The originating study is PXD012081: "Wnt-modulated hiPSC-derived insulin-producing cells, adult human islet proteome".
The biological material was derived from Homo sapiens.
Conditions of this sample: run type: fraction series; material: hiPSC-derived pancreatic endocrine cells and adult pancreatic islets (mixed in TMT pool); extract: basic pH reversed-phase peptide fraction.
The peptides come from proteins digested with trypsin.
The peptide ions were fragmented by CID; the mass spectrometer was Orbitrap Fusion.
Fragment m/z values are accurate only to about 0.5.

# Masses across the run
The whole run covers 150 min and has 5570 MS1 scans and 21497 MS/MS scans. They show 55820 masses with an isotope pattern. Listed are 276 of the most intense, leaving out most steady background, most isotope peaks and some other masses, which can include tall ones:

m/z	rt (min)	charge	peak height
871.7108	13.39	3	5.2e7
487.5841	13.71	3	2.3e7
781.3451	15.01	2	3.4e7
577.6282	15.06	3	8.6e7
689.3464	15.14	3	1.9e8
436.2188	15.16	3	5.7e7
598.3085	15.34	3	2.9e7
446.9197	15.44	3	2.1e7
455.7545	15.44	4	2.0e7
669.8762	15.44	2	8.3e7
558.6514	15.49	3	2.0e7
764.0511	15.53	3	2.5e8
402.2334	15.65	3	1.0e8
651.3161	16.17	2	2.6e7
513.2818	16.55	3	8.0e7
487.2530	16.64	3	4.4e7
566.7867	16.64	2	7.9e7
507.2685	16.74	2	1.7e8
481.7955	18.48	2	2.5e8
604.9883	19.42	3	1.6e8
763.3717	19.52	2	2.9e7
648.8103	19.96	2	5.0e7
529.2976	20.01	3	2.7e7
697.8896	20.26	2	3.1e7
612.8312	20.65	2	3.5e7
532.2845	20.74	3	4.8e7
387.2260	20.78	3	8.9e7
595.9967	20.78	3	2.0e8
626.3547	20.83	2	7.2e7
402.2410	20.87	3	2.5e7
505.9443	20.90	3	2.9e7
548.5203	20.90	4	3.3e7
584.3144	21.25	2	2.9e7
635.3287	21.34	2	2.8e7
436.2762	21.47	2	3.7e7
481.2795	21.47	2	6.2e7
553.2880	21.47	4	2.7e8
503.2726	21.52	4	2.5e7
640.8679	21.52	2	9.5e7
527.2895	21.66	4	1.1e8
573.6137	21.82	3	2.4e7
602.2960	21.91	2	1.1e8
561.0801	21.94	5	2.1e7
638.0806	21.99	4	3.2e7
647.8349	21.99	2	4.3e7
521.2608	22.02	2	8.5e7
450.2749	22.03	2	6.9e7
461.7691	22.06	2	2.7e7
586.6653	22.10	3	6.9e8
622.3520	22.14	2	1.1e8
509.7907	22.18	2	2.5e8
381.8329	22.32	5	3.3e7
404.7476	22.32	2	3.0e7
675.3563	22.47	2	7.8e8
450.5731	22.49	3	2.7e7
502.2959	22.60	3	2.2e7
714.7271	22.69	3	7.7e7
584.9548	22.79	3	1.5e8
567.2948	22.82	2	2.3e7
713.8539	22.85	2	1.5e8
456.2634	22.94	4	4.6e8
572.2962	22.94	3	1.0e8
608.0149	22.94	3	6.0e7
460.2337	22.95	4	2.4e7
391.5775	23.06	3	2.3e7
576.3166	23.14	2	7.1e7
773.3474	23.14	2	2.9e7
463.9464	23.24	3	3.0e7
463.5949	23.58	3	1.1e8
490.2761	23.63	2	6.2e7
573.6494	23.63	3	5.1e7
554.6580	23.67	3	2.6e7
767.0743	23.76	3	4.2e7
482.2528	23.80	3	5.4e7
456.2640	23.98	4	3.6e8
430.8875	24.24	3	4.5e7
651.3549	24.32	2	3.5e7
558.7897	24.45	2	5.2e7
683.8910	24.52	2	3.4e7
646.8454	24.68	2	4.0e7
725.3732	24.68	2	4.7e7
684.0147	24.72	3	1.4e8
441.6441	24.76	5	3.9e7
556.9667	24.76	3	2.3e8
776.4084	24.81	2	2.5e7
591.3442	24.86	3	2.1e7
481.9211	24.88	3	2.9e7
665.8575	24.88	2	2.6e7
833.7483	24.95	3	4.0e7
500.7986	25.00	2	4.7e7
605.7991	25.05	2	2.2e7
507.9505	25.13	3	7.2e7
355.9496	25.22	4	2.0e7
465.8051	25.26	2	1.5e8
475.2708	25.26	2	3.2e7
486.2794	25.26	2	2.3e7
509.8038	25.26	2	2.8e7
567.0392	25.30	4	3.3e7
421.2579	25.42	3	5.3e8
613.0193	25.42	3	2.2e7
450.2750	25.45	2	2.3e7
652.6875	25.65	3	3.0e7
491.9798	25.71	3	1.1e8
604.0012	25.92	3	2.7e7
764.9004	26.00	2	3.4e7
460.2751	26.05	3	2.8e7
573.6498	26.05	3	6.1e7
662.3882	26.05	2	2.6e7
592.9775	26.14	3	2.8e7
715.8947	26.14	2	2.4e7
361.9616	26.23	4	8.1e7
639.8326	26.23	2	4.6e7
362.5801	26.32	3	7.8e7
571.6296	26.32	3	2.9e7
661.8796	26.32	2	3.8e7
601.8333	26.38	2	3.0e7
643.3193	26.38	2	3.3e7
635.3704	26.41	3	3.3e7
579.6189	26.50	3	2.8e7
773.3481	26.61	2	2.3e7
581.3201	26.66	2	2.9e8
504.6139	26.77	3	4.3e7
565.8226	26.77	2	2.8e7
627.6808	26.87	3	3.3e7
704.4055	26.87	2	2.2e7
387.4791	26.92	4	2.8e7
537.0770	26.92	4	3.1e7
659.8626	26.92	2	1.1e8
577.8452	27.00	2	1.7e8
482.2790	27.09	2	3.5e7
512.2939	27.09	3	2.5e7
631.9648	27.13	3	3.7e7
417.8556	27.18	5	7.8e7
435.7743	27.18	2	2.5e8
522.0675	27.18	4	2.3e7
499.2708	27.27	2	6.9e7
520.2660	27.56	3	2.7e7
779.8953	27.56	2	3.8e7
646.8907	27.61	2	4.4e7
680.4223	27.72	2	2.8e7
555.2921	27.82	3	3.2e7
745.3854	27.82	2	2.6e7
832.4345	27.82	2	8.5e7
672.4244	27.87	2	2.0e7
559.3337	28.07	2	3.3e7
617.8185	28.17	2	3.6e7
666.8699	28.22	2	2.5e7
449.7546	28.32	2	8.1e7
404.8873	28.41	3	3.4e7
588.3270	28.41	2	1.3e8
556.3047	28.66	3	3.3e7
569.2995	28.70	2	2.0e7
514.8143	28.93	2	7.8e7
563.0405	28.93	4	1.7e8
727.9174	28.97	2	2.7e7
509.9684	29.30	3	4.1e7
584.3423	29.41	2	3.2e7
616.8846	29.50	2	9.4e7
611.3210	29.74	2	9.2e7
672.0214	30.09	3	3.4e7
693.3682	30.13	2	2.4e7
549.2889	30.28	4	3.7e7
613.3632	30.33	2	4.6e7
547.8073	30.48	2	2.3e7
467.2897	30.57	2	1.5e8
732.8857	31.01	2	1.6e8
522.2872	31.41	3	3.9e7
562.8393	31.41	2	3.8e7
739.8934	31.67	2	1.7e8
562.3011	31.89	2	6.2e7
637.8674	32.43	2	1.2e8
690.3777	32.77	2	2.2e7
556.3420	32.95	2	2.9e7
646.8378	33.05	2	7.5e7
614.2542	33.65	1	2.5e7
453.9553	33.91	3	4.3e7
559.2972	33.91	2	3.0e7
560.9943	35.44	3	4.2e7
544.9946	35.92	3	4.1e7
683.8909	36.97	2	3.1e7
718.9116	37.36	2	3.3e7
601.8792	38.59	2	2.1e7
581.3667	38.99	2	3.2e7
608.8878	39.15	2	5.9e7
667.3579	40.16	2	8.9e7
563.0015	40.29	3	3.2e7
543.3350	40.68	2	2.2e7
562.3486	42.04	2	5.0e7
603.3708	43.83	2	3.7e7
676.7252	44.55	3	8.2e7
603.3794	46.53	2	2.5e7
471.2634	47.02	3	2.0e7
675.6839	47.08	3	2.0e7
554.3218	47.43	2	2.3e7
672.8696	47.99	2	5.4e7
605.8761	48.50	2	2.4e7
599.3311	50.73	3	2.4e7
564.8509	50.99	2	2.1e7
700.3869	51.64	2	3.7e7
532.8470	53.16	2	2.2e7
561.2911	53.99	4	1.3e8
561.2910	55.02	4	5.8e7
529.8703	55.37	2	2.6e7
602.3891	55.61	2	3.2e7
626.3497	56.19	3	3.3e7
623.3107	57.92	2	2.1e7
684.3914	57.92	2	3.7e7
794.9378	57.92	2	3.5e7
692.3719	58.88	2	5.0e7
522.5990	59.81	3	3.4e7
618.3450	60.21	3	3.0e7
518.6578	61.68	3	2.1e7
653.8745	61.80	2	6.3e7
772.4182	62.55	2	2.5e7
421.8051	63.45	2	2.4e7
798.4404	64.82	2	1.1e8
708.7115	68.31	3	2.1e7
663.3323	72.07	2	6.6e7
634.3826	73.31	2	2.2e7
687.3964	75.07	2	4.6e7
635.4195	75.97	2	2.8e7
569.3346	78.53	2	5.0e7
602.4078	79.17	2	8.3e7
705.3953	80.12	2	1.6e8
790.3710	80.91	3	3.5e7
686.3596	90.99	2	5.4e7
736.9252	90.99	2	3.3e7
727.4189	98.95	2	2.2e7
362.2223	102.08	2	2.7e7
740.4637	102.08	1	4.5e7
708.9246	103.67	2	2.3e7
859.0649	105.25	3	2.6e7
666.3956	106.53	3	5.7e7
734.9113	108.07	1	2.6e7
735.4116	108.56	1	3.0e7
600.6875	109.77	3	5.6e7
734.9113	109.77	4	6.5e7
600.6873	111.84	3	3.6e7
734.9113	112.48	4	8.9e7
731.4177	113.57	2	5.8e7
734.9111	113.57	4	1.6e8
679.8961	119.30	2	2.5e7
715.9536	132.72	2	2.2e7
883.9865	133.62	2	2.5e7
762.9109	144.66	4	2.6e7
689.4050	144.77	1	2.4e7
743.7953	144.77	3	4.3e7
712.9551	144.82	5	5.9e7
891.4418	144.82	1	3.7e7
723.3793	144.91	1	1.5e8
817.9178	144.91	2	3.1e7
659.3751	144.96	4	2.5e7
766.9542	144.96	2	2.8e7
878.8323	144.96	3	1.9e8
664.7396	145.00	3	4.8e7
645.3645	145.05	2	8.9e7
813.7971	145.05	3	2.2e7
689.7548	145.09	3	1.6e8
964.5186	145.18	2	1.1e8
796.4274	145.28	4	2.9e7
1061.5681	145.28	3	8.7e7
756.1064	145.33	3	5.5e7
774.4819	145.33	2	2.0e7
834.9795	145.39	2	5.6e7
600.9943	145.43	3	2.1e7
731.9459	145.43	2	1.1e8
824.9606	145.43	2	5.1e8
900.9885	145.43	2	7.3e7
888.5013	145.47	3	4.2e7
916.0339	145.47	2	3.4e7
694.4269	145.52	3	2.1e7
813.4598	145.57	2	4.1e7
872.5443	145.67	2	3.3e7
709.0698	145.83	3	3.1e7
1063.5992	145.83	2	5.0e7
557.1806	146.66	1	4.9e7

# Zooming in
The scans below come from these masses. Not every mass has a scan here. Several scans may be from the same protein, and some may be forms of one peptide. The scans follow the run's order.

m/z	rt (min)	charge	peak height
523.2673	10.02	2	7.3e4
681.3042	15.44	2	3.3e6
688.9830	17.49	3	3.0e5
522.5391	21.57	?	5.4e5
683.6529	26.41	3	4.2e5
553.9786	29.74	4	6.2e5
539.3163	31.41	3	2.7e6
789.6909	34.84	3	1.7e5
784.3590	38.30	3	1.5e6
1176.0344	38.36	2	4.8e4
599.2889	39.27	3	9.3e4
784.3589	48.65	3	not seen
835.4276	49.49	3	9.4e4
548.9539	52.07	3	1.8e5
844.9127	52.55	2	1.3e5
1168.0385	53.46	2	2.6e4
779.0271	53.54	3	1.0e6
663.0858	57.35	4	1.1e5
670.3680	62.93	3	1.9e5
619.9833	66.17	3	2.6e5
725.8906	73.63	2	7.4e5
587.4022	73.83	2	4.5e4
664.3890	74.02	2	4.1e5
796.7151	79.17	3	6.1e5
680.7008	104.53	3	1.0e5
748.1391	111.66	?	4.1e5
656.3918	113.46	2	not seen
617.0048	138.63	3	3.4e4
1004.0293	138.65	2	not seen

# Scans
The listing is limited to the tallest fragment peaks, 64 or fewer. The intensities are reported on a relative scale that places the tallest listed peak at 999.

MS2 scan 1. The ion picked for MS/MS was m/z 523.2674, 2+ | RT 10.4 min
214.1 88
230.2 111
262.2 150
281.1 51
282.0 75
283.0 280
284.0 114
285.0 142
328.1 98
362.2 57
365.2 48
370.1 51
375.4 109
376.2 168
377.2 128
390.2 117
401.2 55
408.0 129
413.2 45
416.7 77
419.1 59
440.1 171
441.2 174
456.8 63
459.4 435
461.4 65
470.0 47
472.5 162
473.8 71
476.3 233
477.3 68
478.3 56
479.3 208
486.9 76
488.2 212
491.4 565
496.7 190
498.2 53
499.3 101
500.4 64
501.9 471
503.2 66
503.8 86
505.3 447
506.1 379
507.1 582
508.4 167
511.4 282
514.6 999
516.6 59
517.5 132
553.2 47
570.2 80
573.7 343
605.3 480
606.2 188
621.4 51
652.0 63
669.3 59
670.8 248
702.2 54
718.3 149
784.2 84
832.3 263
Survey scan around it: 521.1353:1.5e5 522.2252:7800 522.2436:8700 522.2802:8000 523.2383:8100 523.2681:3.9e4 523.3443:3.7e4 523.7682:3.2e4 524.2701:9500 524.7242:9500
Annotated peaks: no assignments
Top candidate: unassigned

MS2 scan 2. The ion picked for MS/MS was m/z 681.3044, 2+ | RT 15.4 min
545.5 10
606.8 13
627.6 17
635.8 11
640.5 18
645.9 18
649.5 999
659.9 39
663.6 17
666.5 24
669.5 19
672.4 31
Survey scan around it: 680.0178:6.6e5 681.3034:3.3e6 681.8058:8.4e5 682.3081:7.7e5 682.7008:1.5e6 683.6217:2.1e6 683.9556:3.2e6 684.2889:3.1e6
Annotated peaks: 672.4 -> precursor-H2O²⁺
Top candidate: (+229.16)-GEEM(+15.99)TFSC(+57.02)R
Probability: 0.60

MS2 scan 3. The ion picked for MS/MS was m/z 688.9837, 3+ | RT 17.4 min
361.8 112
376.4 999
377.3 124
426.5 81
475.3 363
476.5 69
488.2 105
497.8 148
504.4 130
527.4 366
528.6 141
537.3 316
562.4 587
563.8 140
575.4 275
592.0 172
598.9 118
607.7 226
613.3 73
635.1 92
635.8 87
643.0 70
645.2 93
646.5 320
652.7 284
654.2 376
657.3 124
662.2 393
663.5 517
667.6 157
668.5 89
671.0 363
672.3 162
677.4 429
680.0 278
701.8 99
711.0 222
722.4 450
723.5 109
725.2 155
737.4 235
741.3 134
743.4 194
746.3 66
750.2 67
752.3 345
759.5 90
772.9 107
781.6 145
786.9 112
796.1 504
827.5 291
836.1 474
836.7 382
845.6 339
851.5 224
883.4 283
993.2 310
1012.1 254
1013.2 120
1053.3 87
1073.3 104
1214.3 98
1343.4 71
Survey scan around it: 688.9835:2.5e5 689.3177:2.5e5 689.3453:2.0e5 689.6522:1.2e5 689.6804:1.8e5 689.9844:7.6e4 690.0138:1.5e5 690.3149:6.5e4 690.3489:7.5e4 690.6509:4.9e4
Annotated peaks: 376.4 -> y1 | 475.3 -> y2 | 562.4 -> y3 | 722.4 -> y4 | 361.8 -> y4²⁺ | 851.5 -> y5 | 426.5 -> y5²⁺ | 527.4 -> y7²⁺ | 592.0 -> y8²⁺ | 635.1 -> y9²⁺ | 671.0 -> y10²⁺ | 725.2 -> b4 | 883.4 -> b6 | 1214.3 -> b9 | 607.7 -> b9²⁺ | 1343.4 -> b10 | 672.3 -> b10²⁺ | 752.3 -> b11²⁺ | 796.1 -> b12²⁺ | 845.6 -> b13²⁺ | 497.8 -> b7-H2O²⁺ | 598.9 -> b9-H2O²⁺ | 663.5 -> b10-H2O²⁺ | 743.4 -> b11-H2O²⁺ | 786.9 -> b12-H2O²⁺ | 377.3 -> y1+i | 476.5 -> y2+i | 723.5 -> y4+i
Top candidate: (+229.16)-C(+57.02)TSM(+15.99)ASEN(+0.98)SEC(+57.02)SVK(+229.16)
Probability: 0.85

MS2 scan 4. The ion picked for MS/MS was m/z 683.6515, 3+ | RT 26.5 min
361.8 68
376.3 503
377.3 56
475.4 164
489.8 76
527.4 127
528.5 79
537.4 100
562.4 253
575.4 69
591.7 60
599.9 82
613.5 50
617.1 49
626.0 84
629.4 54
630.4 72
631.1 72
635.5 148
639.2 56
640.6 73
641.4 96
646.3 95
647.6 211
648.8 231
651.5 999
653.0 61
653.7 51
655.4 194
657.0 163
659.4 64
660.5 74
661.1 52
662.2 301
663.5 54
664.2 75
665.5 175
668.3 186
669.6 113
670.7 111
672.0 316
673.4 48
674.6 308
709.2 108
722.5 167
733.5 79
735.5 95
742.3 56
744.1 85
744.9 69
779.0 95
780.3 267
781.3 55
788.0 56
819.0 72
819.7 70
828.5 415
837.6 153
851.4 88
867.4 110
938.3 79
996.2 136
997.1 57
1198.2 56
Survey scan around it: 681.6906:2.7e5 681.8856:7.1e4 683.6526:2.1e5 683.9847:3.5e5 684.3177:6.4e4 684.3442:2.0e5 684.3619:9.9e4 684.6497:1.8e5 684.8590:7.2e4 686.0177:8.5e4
Against scan 3, this peptide measures about 16.00 Da lighter. Shared peaks include that scan's y1, y2, y3, y4, y4²⁺, y5, y7²⁺ and y9²⁺. Moved by the same mass, divided by the ion's charge: that scan's b4 to 709.2, b6 to 867.4, b9²⁺ to 599.9, b11²⁺ to 744.1, b12²⁺ to 788.0.
Annotated peaks: 376.3 -> y1 | 475.4 -> y2 | 562.4 -> y3 | 722.5 -> y4 | 361.8 -> y4²⁺ | 851.4 -> y5 | 938.3 -> y6 | 527.4 -> y7²⁺ | 635.5 -> y9²⁺ | 709.2 -> b4 | 780.3 -> b5 | 867.4 -> b6 | 599.9 -> b9²⁺ | 744.1 -> b11²⁺ | 788.0 -> b12²⁺ | 837.6 -> b13²⁺ | 489.8 -> b7-H2O²⁺ | 655.4 -> b10-H2O²⁺ | 735.5 -> b11-H2O²⁺ | 779.0 -> b12-H2O²⁺ | 828.5 -> b13-H2O²⁺ | 377.3 -> y1+i | 781.3 -> b5+i
Top candidate: (+229.16)-C(+57.02)TSMASEN(+0.98)SEC(+57.02)SVK(+229.16)
Probability: 0.95

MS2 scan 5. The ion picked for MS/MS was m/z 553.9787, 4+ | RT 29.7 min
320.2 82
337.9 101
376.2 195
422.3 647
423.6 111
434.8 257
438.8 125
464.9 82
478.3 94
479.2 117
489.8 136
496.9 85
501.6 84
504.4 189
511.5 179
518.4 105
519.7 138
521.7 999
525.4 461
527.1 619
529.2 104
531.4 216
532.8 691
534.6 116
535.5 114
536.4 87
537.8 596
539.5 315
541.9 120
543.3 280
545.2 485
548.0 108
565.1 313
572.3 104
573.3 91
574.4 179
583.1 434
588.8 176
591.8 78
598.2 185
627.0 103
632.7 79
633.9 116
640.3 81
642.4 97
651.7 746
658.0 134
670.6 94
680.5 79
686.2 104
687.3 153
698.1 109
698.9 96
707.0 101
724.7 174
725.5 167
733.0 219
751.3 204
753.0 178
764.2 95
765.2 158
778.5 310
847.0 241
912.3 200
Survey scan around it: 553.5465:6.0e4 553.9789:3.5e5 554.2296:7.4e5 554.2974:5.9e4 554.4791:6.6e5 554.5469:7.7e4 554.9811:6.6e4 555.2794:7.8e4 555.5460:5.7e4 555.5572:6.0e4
Annotated peaks: 422.3 -> y3 | 489.8 -> y7²⁺ | 583.1 -> y8²⁺ | 651.7 -> y9²⁺ | 504.4 -> b2 | 525.4 -> b6²⁺ | 778.5 -> b9²⁺ | 565.1 -> b10³⁺ | 680.5 -> b13³⁺
Top candidate: (+229.16)-C(+57.02)NC(+57.02)TFHWC(+57.02)C(+57.02)HVSC(+57.02)R
Probability: 0.99

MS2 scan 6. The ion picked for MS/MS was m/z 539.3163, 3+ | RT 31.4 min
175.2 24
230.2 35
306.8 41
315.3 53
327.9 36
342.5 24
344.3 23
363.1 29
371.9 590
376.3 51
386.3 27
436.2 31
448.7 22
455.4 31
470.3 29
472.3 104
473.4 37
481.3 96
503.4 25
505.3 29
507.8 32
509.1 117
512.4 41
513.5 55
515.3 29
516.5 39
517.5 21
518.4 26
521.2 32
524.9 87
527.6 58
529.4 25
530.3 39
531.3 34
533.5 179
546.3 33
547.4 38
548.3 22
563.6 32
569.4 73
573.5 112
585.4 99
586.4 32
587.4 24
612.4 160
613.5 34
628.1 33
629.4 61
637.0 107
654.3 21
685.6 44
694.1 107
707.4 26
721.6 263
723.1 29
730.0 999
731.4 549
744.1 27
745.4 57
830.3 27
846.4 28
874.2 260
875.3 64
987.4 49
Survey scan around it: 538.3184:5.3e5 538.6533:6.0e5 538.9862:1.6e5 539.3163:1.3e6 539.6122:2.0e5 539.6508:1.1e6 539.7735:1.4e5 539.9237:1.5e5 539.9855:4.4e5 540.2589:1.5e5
Annotated peaks: 175.2 -> y1 | 629.4 -> y3 | 371.9 -> y4²⁺ | 436.2 -> y5²⁺ | 516.5 -> y6²⁺ | 637.0 -> y8²⁺ | 344.3 -> b1 | 472.3 -> b2 | 585.4 -> b3 | 745.4 -> b4 | 874.2 -> b5 | 987.4 -> b6 | 721.6 -> b8²⁺ | 612.4 -> y3-NH3 | 533.5 -> precursor-H2O³⁺ | 473.4 -> b2+i | 586.4 -> b3+i | 613.5 -> y3-NH3+i | 875.3 -> b5+i
Top candidate: (+229.16)-NQLC(+57.02)EIPK(+229.16)R
Probability: 0.99

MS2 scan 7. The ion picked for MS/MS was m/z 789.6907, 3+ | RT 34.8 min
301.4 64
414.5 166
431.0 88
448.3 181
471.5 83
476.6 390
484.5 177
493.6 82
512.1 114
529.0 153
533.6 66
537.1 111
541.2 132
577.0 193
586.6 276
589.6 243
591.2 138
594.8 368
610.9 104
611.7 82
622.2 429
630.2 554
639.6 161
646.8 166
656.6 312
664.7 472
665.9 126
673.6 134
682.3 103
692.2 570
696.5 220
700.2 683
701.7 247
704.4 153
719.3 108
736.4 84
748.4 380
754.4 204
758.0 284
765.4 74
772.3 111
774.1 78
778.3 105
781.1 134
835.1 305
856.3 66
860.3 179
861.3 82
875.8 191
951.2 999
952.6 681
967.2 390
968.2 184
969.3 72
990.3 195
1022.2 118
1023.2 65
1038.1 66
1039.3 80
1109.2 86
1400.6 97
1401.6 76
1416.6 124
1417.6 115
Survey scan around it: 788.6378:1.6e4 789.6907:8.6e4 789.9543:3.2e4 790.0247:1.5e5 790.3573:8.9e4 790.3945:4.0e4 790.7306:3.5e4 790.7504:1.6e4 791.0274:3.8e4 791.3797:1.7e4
Annotated peaks: no assignments
Top candidate: unassigned

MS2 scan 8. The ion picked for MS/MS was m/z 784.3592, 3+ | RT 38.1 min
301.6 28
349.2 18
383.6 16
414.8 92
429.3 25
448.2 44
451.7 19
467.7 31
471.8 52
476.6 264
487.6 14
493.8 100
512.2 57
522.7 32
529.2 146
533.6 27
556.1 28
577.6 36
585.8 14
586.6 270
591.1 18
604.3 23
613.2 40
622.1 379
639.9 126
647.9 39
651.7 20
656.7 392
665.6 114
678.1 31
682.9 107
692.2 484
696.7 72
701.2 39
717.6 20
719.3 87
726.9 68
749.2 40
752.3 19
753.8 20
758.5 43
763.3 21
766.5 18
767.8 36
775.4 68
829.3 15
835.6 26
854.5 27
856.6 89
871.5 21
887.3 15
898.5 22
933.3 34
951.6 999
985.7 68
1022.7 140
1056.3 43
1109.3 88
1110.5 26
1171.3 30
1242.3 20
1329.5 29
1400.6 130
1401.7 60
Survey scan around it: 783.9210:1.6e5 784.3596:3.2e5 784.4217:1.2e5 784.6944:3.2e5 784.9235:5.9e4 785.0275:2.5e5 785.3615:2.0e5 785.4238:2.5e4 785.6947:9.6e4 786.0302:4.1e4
Annotated peaks: 854.5 -> y7 | 951.6 -> y8 | 476.6 -> y8²⁺ | 1022.7 -> y9 | 414.8 -> b2 | 696.7 -> b6 | 856.6 -> b7 | 985.7 -> b8 | 529.2 -> b9²⁺ | 586.6 -> b10²⁺ | 622.1 -> b11²⁺ | 665.6 -> b12²⁺ | 1400.6 -> b13 | 701.2 -> b13²⁺ | 835.6 -> b16²⁺ | 577.6 -> b10-H2O²⁺ | 656.7 -> b12-H2O²⁺ | 692.2 -> b13-H2O²⁺ | 1401.7 -> b13+i
Top candidate: (+229.16)-ALGPAGC(+57.02)EADASAPATC(+57.02)AEM(+15.99)R
Probability: 0.99

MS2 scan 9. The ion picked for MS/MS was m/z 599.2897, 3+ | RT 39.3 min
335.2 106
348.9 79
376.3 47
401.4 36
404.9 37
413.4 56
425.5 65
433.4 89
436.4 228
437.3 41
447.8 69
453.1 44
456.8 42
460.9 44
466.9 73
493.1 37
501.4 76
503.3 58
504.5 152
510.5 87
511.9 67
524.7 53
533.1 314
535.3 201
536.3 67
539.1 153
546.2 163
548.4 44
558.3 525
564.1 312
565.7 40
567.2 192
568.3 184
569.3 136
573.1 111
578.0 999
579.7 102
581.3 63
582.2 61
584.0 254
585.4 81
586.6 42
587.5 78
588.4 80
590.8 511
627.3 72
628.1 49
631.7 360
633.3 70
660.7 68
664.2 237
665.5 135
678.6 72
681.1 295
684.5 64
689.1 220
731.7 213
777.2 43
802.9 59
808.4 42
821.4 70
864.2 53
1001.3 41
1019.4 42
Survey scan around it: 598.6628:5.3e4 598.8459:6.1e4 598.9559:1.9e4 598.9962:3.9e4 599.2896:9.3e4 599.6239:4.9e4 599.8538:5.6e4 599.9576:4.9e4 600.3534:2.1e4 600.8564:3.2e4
Annotated peaks: 335.2 -> y2 | 436.4 -> y3 | 535.3 -> y4 | 664.2 -> y5 | 510.5 -> b8²⁺ | 567.2 -> b9²⁺ | 631.7 -> b10²⁺ | 681.1 -> b11²⁺ | 731.7 -> b12²⁺ | 437.3 -> y3+i | 536.3 -> y4+i
Top candidate: (+229.16)-GP(+15.99)SGC(+57.02)VESLEVTC(+57.02)R
Probability: 0.35

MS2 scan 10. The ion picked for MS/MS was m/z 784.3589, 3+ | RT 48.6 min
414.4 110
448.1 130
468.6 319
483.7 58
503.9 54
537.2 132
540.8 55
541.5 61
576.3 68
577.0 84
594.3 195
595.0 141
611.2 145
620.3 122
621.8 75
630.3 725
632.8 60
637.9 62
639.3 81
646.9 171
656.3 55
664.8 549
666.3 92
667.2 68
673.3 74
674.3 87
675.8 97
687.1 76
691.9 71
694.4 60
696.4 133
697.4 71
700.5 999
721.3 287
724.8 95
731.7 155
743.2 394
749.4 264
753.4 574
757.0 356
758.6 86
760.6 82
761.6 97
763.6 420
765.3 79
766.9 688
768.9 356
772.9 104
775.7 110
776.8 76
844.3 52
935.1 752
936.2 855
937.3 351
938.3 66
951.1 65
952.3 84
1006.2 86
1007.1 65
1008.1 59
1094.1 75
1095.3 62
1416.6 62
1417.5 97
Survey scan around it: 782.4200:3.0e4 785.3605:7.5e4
Annotated peaks: no assignments
Top candidate: unidentified

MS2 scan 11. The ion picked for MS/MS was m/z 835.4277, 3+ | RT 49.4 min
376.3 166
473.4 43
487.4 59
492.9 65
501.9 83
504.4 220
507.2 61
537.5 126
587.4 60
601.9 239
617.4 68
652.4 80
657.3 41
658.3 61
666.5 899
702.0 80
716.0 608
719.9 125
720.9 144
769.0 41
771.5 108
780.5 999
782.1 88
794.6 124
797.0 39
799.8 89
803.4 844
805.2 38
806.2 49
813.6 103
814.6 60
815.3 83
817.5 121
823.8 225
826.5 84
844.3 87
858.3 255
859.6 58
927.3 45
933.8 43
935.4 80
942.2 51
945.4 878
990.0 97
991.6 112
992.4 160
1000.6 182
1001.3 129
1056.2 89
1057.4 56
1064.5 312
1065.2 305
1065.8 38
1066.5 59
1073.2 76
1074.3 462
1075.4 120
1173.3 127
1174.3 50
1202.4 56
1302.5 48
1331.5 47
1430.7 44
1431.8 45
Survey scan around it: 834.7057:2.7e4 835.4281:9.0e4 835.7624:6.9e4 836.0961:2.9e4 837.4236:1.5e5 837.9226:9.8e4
Annotated peaks: 376.3 -> y1 | 504.4 -> y2 | 617.4 -> y3 | 858.3 -> y6 | 1074.3 -> y8 | 1173.3 -> y9 | 587.4 -> y9²⁺ | 1302.5 -> y10 | 1431.8 -> y11 | 658.3 -> b4 | 844.3 -> b6 | 501.9 -> b8²⁺ | 1202.4 -> b10 | 601.9 -> b10²⁺ | 1331.5 -> b11 | 666.5 -> b11²⁺ | 1430.7 -> b12 | 716.0 -> b12²⁺ | 823.8 -> b14²⁺ | 1001.3 -> b18²⁺ | 1064.5 -> b19²⁺ | 657.3 -> b11-H2O²⁺ | 935.4 -> b17-H2O²⁺ | 537.5 -> b9²⁺ or y8²⁺ | 771.5 -> b13-H2O²⁺ or y13-H2O²⁺ | 780.5 -> y13²⁺ or b13²⁺ | 945.4 -> y7 or b7 | 992.4 -> b18-NH3²⁺ or b18-H2O²⁺ | 1075.4 -> y8+i | 1174.3 -> y9+i
Top candidate: (+229.16)-GHAYSVTGAEEVESN(-17.03)GSLQK(+229.16)
Probability: 0.70

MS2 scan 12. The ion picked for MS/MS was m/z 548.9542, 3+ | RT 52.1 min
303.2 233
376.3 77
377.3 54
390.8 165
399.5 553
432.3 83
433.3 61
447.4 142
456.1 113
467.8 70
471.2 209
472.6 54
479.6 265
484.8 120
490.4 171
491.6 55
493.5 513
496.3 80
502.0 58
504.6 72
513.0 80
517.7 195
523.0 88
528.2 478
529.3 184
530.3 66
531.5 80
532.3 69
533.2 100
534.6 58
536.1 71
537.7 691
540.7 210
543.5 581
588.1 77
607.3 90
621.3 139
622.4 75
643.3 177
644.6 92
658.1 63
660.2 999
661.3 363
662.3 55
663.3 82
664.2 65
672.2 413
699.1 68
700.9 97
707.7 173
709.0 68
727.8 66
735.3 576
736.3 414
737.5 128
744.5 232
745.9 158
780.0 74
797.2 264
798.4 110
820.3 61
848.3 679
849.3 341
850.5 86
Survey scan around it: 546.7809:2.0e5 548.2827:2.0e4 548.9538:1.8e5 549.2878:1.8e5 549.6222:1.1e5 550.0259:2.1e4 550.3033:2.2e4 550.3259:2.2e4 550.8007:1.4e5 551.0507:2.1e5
Annotated peaks: 303.2 -> y3 | 432.3 -> y4 | 660.2 -> y6 | 797.2 -> y7 | 399.5 -> y7²⁺ | 456.1 -> y8²⁺ | 490.4 -> b2 | 621.3 -> b3 | 735.3 -> b4 | 848.3 -> b5 | 493.5 -> b6²⁺ | 607.3 -> b8²⁺ | 672.2 -> b9²⁺ | 707.7 -> b10²⁺ | 491.6 -> b2+i | 622.4 -> b3+i | 661.3 -> y6+i | 798.4 -> y7+i | 849.3 -> b5+i
Top candidate: (+229.16)-FLMNLHNNEAGR
Probability: 0.99

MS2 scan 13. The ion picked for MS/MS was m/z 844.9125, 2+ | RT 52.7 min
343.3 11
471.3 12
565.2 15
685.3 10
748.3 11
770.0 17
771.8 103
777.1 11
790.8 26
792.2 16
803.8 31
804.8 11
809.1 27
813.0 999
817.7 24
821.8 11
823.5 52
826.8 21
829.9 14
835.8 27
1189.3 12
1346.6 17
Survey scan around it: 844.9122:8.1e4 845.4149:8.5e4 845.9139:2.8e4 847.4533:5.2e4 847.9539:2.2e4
Annotated peaks: 565.2 -> y4 | 343.3 -> b1 | 471.3 -> b2 | 835.8 -> precursor-H2O²⁺
Top candidate: (+229.16)-LQLTYM(+15.99)EETC(+57.02)R
Probability: 0.90

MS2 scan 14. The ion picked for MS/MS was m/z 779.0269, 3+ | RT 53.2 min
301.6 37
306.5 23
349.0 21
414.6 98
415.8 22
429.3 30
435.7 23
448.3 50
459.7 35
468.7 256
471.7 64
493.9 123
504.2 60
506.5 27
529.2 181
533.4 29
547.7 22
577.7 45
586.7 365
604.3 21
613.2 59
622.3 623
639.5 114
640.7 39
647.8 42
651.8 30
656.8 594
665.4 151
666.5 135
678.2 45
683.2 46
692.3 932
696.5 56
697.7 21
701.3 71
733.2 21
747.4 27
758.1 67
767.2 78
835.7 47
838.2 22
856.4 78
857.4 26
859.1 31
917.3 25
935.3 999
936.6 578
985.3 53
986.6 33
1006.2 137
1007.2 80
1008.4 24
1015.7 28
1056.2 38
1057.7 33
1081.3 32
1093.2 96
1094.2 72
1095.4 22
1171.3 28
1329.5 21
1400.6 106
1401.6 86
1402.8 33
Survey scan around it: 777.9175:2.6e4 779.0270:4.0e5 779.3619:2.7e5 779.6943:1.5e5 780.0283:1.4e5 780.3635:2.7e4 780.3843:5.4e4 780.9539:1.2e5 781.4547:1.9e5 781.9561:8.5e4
Compared with scan 8, this peptide measures about 16.00 Da lighter. The peaks in common include scan 8's b6, b7, b9²⁺, b10²⁺, b11²⁺, b12²⁺ and b13. Shifted by that mass: that scan's y7 to 838.2, y8 to 935.3, y9 to 1006.2.
Annotated peaks: 767.2 -> y6 | 838.2 -> y7 | 935.3 -> y8 | 1006.2 -> y9 | 1093.2 -> y10 | 639.5 -> b5 | 696.5 -> b6 | 856.4 -> b7 | 529.2 -> b9²⁺ | 586.7 -> b10²⁺ | 622.3 -> b11²⁺ | 1329.5 -> b12 | 665.4 -> b12²⁺ | 1400.6 -> b13 | 917.3 -> y8-H2O | 692.3 -> b13-H2O²⁺ or b13-NH3²⁺ | 640.7 -> b5+i | 857.4 -> b7+i | 1007.2 -> y9+i | 1094.2 -> y10+i | 1401.6 -> b13+i
Top candidate: (+229.16)-ALGPAGC(+57.02)EADASAPATC(+57.02)AEMR
Probability: 0.99

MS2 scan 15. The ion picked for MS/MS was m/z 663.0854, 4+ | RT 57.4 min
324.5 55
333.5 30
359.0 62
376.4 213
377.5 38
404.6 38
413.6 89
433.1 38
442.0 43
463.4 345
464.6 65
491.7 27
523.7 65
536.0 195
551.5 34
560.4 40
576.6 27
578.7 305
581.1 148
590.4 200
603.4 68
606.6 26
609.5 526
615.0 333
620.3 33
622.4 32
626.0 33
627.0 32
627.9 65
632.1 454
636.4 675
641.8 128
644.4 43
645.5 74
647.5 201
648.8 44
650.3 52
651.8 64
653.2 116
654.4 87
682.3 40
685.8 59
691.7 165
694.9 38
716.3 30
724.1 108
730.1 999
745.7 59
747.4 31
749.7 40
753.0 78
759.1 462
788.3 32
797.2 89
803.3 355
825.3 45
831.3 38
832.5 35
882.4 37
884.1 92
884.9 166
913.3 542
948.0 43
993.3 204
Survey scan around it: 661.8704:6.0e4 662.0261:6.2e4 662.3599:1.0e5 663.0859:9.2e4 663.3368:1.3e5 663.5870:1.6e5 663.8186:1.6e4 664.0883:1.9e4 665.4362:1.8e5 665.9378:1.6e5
Annotated peaks: 376.4 -> y1 | 463.4 -> y2 | 578.7 -> y3 | 590.4 -> y9²⁺ | 993.3 -> b16²⁺ | 647.5 -> y4-H2O | 377.5 -> y1+i
Top candidate: (+229.16)-SQDPC(+57.02)PPSRSEVLSQSSDSK(+229.16)
Probability: 0.35

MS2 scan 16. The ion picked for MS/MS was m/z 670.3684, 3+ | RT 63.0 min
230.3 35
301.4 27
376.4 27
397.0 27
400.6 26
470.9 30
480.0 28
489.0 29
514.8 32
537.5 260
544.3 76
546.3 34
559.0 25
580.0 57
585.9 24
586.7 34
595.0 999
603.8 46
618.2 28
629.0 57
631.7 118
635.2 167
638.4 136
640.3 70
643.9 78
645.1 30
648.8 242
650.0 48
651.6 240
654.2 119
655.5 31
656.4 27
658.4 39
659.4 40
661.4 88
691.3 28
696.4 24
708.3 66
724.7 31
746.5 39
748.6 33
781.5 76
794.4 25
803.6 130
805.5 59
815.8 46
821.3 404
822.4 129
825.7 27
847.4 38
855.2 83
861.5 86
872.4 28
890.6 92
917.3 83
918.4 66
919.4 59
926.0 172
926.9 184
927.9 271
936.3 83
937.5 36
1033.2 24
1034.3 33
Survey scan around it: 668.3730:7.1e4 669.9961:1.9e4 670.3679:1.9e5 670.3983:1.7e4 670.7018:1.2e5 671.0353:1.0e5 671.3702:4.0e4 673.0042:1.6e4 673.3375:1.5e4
Annotated peaks: 708.3 -> y5 | 821.3 -> y6 | 936.3 -> y7 | 748.6 -> y10²⁺ | 805.5 -> y11²⁺ | 855.2 -> y12²⁺ | 595.0 -> b7²⁺ | 651.6 -> b8²⁺ | 781.5 -> b10²⁺ | 861.5 -> b11²⁺ | 537.5 -> b6²⁺ or y11³⁺ | 822.4 -> y6+i | 937.5 -> y7+i
Top candidate: (+229.16)-AVNSK(+229.16)DDLPYC(+57.02)LR
Probability: 0.99

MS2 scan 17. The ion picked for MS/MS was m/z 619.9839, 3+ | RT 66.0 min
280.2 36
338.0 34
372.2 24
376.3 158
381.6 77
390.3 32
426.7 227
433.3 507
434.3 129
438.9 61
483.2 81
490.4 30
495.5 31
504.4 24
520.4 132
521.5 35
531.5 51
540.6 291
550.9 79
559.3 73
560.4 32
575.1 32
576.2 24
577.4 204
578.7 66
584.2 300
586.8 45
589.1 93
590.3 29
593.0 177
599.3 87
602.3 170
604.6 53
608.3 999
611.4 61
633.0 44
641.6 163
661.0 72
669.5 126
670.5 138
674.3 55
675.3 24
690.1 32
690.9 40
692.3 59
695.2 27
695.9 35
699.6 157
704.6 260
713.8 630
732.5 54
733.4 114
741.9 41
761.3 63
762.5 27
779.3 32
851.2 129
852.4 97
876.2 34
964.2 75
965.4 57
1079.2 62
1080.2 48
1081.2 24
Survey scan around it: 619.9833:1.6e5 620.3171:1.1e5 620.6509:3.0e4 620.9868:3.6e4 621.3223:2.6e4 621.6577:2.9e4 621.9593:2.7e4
Annotated peaks: 376.3 -> y1 | 433.3 -> y2 | 520.4 -> y3 | 577.4 -> y4 | 692.3 -> y5 | 390.3 -> y6²⁺ | 504.4 -> y8²⁺ | 490.4 -> b2 | 483.2 -> b6²⁺ | 540.6 -> b7²⁺ | 584.2 -> b8²⁺ | 641.6 -> b9²⁺ | 713.8 -> b11²⁺ | 741.9 -> b12²⁺ | 559.3 -> y4-H2O | 704.6 -> b11-H2O²⁺ or b4 | 434.3 -> y2+i | 521.5 -> y3+i
Top candidate: (+229.16)-IM(+15.99)VDM(+15.99)LDSDGSGK(+229.16)
Probability: 0.99

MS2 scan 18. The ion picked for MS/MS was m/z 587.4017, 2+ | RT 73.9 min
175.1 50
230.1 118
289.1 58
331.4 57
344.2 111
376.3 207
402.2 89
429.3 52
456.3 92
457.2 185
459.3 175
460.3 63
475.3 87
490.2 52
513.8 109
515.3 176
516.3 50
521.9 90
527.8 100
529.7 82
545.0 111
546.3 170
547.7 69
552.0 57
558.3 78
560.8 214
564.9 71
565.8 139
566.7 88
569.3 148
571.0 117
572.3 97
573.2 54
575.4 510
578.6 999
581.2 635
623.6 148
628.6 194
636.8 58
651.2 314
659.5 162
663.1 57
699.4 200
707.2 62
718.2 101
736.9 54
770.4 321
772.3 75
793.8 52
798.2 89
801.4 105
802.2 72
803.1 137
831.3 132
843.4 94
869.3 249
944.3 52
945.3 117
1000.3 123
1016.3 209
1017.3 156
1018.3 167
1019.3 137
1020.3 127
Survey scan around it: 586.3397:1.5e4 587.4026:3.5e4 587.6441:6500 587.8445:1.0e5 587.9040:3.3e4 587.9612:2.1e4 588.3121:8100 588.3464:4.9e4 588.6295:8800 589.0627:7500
Annotated peaks: 376.3 -> y1 | 475.3 -> y2 | 546.3 -> y3 | 659.5 -> y4 | 772.3 -> y5 | 843.4 -> y6 | 331.4 -> b1 | 402.2 -> b2 | 515.3 -> b3 | 699.4 -> b5 | 578.6 -> precursor-H2O²⁺ | 516.3 -> b3+i
Top candidate: (+229.16)-TALLAVK(+229.16)
Probability: 0.99

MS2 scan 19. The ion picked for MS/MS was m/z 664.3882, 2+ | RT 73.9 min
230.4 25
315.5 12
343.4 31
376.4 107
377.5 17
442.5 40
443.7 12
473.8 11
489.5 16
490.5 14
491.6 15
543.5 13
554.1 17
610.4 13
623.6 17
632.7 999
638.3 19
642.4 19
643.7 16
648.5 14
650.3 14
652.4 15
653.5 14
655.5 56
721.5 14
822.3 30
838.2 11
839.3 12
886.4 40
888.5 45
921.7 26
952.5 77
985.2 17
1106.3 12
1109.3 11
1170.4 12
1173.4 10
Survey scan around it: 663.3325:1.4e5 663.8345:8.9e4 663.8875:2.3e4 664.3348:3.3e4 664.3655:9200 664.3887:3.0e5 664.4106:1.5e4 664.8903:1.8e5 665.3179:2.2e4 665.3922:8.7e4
Annotated peaks: 376.4 -> y1 | 886.4 -> y5 | 343.4 -> b1 | 442.5 -> b2 | 952.5 -> b6 | 655.5 -> precursor-H2O²⁺ | 377.5 -> y1+i
Top candidate: (+229.16)-LVTM(+15.99)FDK(+229.16)
Probability: 0.99

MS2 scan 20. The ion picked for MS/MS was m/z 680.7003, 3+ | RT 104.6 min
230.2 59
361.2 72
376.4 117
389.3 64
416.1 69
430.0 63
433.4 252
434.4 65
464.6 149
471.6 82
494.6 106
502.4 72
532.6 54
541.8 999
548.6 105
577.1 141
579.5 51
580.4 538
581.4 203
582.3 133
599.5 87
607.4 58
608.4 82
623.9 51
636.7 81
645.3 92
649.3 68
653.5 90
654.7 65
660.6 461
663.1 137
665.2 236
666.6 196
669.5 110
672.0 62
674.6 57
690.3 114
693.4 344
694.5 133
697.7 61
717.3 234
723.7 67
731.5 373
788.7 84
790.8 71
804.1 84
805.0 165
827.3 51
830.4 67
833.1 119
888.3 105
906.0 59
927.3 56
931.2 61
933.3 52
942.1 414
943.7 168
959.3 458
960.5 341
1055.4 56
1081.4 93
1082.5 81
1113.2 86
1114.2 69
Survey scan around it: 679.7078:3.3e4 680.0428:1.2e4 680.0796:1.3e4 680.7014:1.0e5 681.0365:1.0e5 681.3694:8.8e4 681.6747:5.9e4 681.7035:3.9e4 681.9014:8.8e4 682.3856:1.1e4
Annotated peaks: 376.4 -> y1 | 433.4 -> y2 | 580.4 -> y3 | 693.4 -> y4 | 830.4 -> y5 | 464.6 -> y6²⁺ | 577.1 -> y9²⁺ | 690.3 -> b3 | 888.3 -> b5 | 959.3 -> b6 | 833.1 -> b13²⁺ | 502.4 -> a2 | 804.1 -> y13-H2O²⁺ or b12²⁺ | 434.4 -> y2+i | 581.4 -> y3+i | 694.5 -> y4+i
Top candidate: (+229.16)-WNC(+57.02)PTAPGPHLFGK(+229.16)
Probability: 0.99

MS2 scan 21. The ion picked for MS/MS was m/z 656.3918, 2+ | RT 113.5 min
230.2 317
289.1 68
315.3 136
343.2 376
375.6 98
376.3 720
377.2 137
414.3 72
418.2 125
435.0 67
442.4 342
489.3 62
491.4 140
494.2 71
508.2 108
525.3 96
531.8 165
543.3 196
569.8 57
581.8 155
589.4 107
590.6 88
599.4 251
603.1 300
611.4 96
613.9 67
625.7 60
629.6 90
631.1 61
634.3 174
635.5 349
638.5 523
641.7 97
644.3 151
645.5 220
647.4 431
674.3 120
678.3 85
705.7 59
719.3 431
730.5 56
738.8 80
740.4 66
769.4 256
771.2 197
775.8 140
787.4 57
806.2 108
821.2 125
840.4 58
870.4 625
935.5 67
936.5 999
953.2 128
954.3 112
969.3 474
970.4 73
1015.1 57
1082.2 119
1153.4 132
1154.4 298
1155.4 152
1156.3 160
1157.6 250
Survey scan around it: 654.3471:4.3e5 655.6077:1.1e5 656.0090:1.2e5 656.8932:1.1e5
Against scan 19, this peptide measures about 15.99 Da lighter. The peaks in common include scan 19's b1, b2 and y1. Moved by the same mass: that scan's b6 to 936.5, y5 to 870.4.
Annotated peaks: 376.3 -> y1 | 491.4 -> y2 | 638.5 -> y3 | 769.4 -> y4 | 870.4 -> y5 | 343.2 -> b1 | 442.4 -> b2 | 543.3 -> b3 | 674.3 -> b4 | 936.5 -> b6 | 525.3 -> b3-H2O | 315.3 -> a1 | 414.3 -> a2 | 647.4 -> precursor-H2O²⁺ | 377.2 -> y1+i
Top candidate: (+229.16)-LVTMFDK(+229.16)
Probability: 0.99

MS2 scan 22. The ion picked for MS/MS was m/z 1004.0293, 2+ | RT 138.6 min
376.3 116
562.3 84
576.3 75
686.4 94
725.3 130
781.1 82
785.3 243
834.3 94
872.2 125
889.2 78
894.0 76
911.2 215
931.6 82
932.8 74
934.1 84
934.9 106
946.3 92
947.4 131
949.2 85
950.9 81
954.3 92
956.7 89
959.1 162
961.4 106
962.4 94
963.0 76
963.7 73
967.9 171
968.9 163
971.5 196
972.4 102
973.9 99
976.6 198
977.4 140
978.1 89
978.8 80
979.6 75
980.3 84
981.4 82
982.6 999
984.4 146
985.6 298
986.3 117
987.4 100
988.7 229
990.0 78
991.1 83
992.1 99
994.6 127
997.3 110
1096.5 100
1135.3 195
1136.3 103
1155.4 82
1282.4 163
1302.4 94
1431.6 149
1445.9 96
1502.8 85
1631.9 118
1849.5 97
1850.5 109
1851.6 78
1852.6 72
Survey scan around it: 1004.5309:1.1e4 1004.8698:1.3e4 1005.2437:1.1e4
Annotated peaks: 376.3 -> y1 | 576.3 -> y3 | 834.3 -> y5 | 947.4 -> y6 | 1135.3 -> y8 | 1282.4 -> y9 | 562.3 -> b3 | 725.3 -> b4 | 872.2 -> b5 | 1302.4 -> b9 | 1431.6 -> b10 | 1502.8 -> b11 | 1155.4 -> b8-H2O | 1136.3 -> y8+i
Top candidate: (+229.16)-GFQYFSTLEEAEK(+229.16)
Probability: 0.99

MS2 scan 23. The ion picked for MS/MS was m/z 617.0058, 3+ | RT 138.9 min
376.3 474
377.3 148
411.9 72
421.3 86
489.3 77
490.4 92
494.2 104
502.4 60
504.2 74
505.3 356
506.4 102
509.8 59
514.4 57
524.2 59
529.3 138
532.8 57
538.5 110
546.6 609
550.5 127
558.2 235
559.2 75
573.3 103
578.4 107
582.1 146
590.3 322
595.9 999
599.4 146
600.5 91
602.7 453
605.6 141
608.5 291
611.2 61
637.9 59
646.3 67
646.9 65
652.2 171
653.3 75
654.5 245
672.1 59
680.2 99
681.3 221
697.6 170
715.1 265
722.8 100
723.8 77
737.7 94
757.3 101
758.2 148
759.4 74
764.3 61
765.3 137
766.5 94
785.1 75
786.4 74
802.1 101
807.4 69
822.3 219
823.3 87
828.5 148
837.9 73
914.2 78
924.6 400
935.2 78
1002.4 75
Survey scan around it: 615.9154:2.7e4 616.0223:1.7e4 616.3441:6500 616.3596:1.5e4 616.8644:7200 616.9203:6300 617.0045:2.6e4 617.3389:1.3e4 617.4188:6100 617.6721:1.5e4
Annotated peaks: 421.3 -> y3 | 558.2 -> y4 | 514.4 -> y8²⁺ | 599.4 -> y10²⁺ | 505.3 -> b2 | 652.2 -> b3 | 765.3 -> b4 | 822.3 -> b5 | 532.8 -> b7²⁺ | 590.3 -> b8²⁺ | 646.3 -> b9²⁺ | 715.1 -> b10²⁺ | 764.3 -> b11²⁺ | 837.9 -> b12²⁺ | 506.4 -> b2+i | 559.2 -> y4+i | 823.3 -> b5+i
Top candidate: (+229.16)-FQFIGIENIHVM(+15.99)R
Probability: 0.99

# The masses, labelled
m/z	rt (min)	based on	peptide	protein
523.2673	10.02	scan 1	unassigned	-
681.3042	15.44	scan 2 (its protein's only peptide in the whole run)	(+229.16)-GEEM(+15.99)TFSC(+57.02)R (uncertain)	NCAM2, if the peptide is right (rests on one peptide)
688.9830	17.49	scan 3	(+229.16)-C(+57.02)TSM(+15.99)ASEN(+0.98)SEC(+57.02)SVK(+229.16)	CLPS
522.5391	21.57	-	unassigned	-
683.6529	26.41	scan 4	(+229.16)-C(+57.02)TSMASEN(+0.98)SEC(+57.02)SVK(+229.16)	CLPS
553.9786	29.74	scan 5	(+229.16)-C(+57.02)NC(+57.02)TFHWC(+57.02)C(+57.02)HVSC(+57.02)R	WNT1
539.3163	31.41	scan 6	(+229.16)-NQLC(+57.02)EIPK(+229.16)R	LRRC40
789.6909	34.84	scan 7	unassigned	-
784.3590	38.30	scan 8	(+229.16)-ALGPAGC(+57.02)EADASAPATC(+57.02)AEM(+15.99)R	AGRN
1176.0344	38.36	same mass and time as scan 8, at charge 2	(+229.16)-ALGPAGC(+57.02)EADASAPATC(+57.02)AEM(+15.99)R	AGRN
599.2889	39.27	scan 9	(+229.16)-GP(+15.99)SGC(+57.02)VESLEVTC(+57.02)R (only a guess)	QARS1, if the peptide is right
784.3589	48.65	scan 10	unassigned	-
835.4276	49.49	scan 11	(+229.16)-GHAYSVTGAEEVESN(-17.03)GSLQK(+229.16) (uncertain)	CAPN2, if the peptide is right
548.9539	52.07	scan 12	(+229.16)-FLMNLHNNEAGR	WNT1
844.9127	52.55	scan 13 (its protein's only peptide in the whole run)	(+229.16)-LQLTYM(+15.99)EETC(+57.02)R	ITGA9 (rests on one peptide)
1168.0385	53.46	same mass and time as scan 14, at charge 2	(+229.16)-ALGPAGC(+57.02)EADASAPATC(+57.02)AEMR	AGRN
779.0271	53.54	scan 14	(+229.16)-ALGPAGC(+57.02)EADASAPATC(+57.02)AEMR	AGRN
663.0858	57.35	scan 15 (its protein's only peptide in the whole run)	(+229.16)-SQDPC(+57.02)PPSRSEVLSQSSDSK(+229.16) (only a guess)	MAP4K4 (or a close relative), if the peptide is right (rests on one peptide)
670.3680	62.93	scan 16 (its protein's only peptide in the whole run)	(+229.16)-AVNSK(+229.16)DDLPYC(+57.02)LR	PAN3 (rests on one peptide)
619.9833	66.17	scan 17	(+229.16)-IM(+15.99)VDM(+15.99)LDSDGSGK(+229.16)	CAPN2
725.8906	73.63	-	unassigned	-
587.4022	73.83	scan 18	(+229.16)-TALLAVK(+229.16)	CENPI
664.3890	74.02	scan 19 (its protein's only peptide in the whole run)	(+229.16)-LVTM(+15.99)FDK(+229.16)	RIC8A (rests on one peptide)
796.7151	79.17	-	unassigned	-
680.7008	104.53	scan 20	(+229.16)-WNC(+57.02)PTAPGPHLFGK(+229.16)	WNT1
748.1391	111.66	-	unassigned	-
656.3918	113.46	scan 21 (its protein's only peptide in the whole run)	(+229.16)-LVTMFDK(+229.16)	RIC8A (rests on one peptide)
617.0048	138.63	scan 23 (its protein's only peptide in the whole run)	(+229.16)-FQFIGIENIHVM(+15.99)R	MTMR7 (rests on one peptide)
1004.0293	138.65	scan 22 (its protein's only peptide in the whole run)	(+229.16)-GFQYFSTLEEAEK(+229.16)	SLC26A11 (rests on one peptide)

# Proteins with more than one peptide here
- Scans 5, 12 and 20: 3 peptides of Proto-oncogene Wnt-1 (WNT1, P04628). These scans cover residues 102-115, 196-207 and 345-358 of its 370 residues.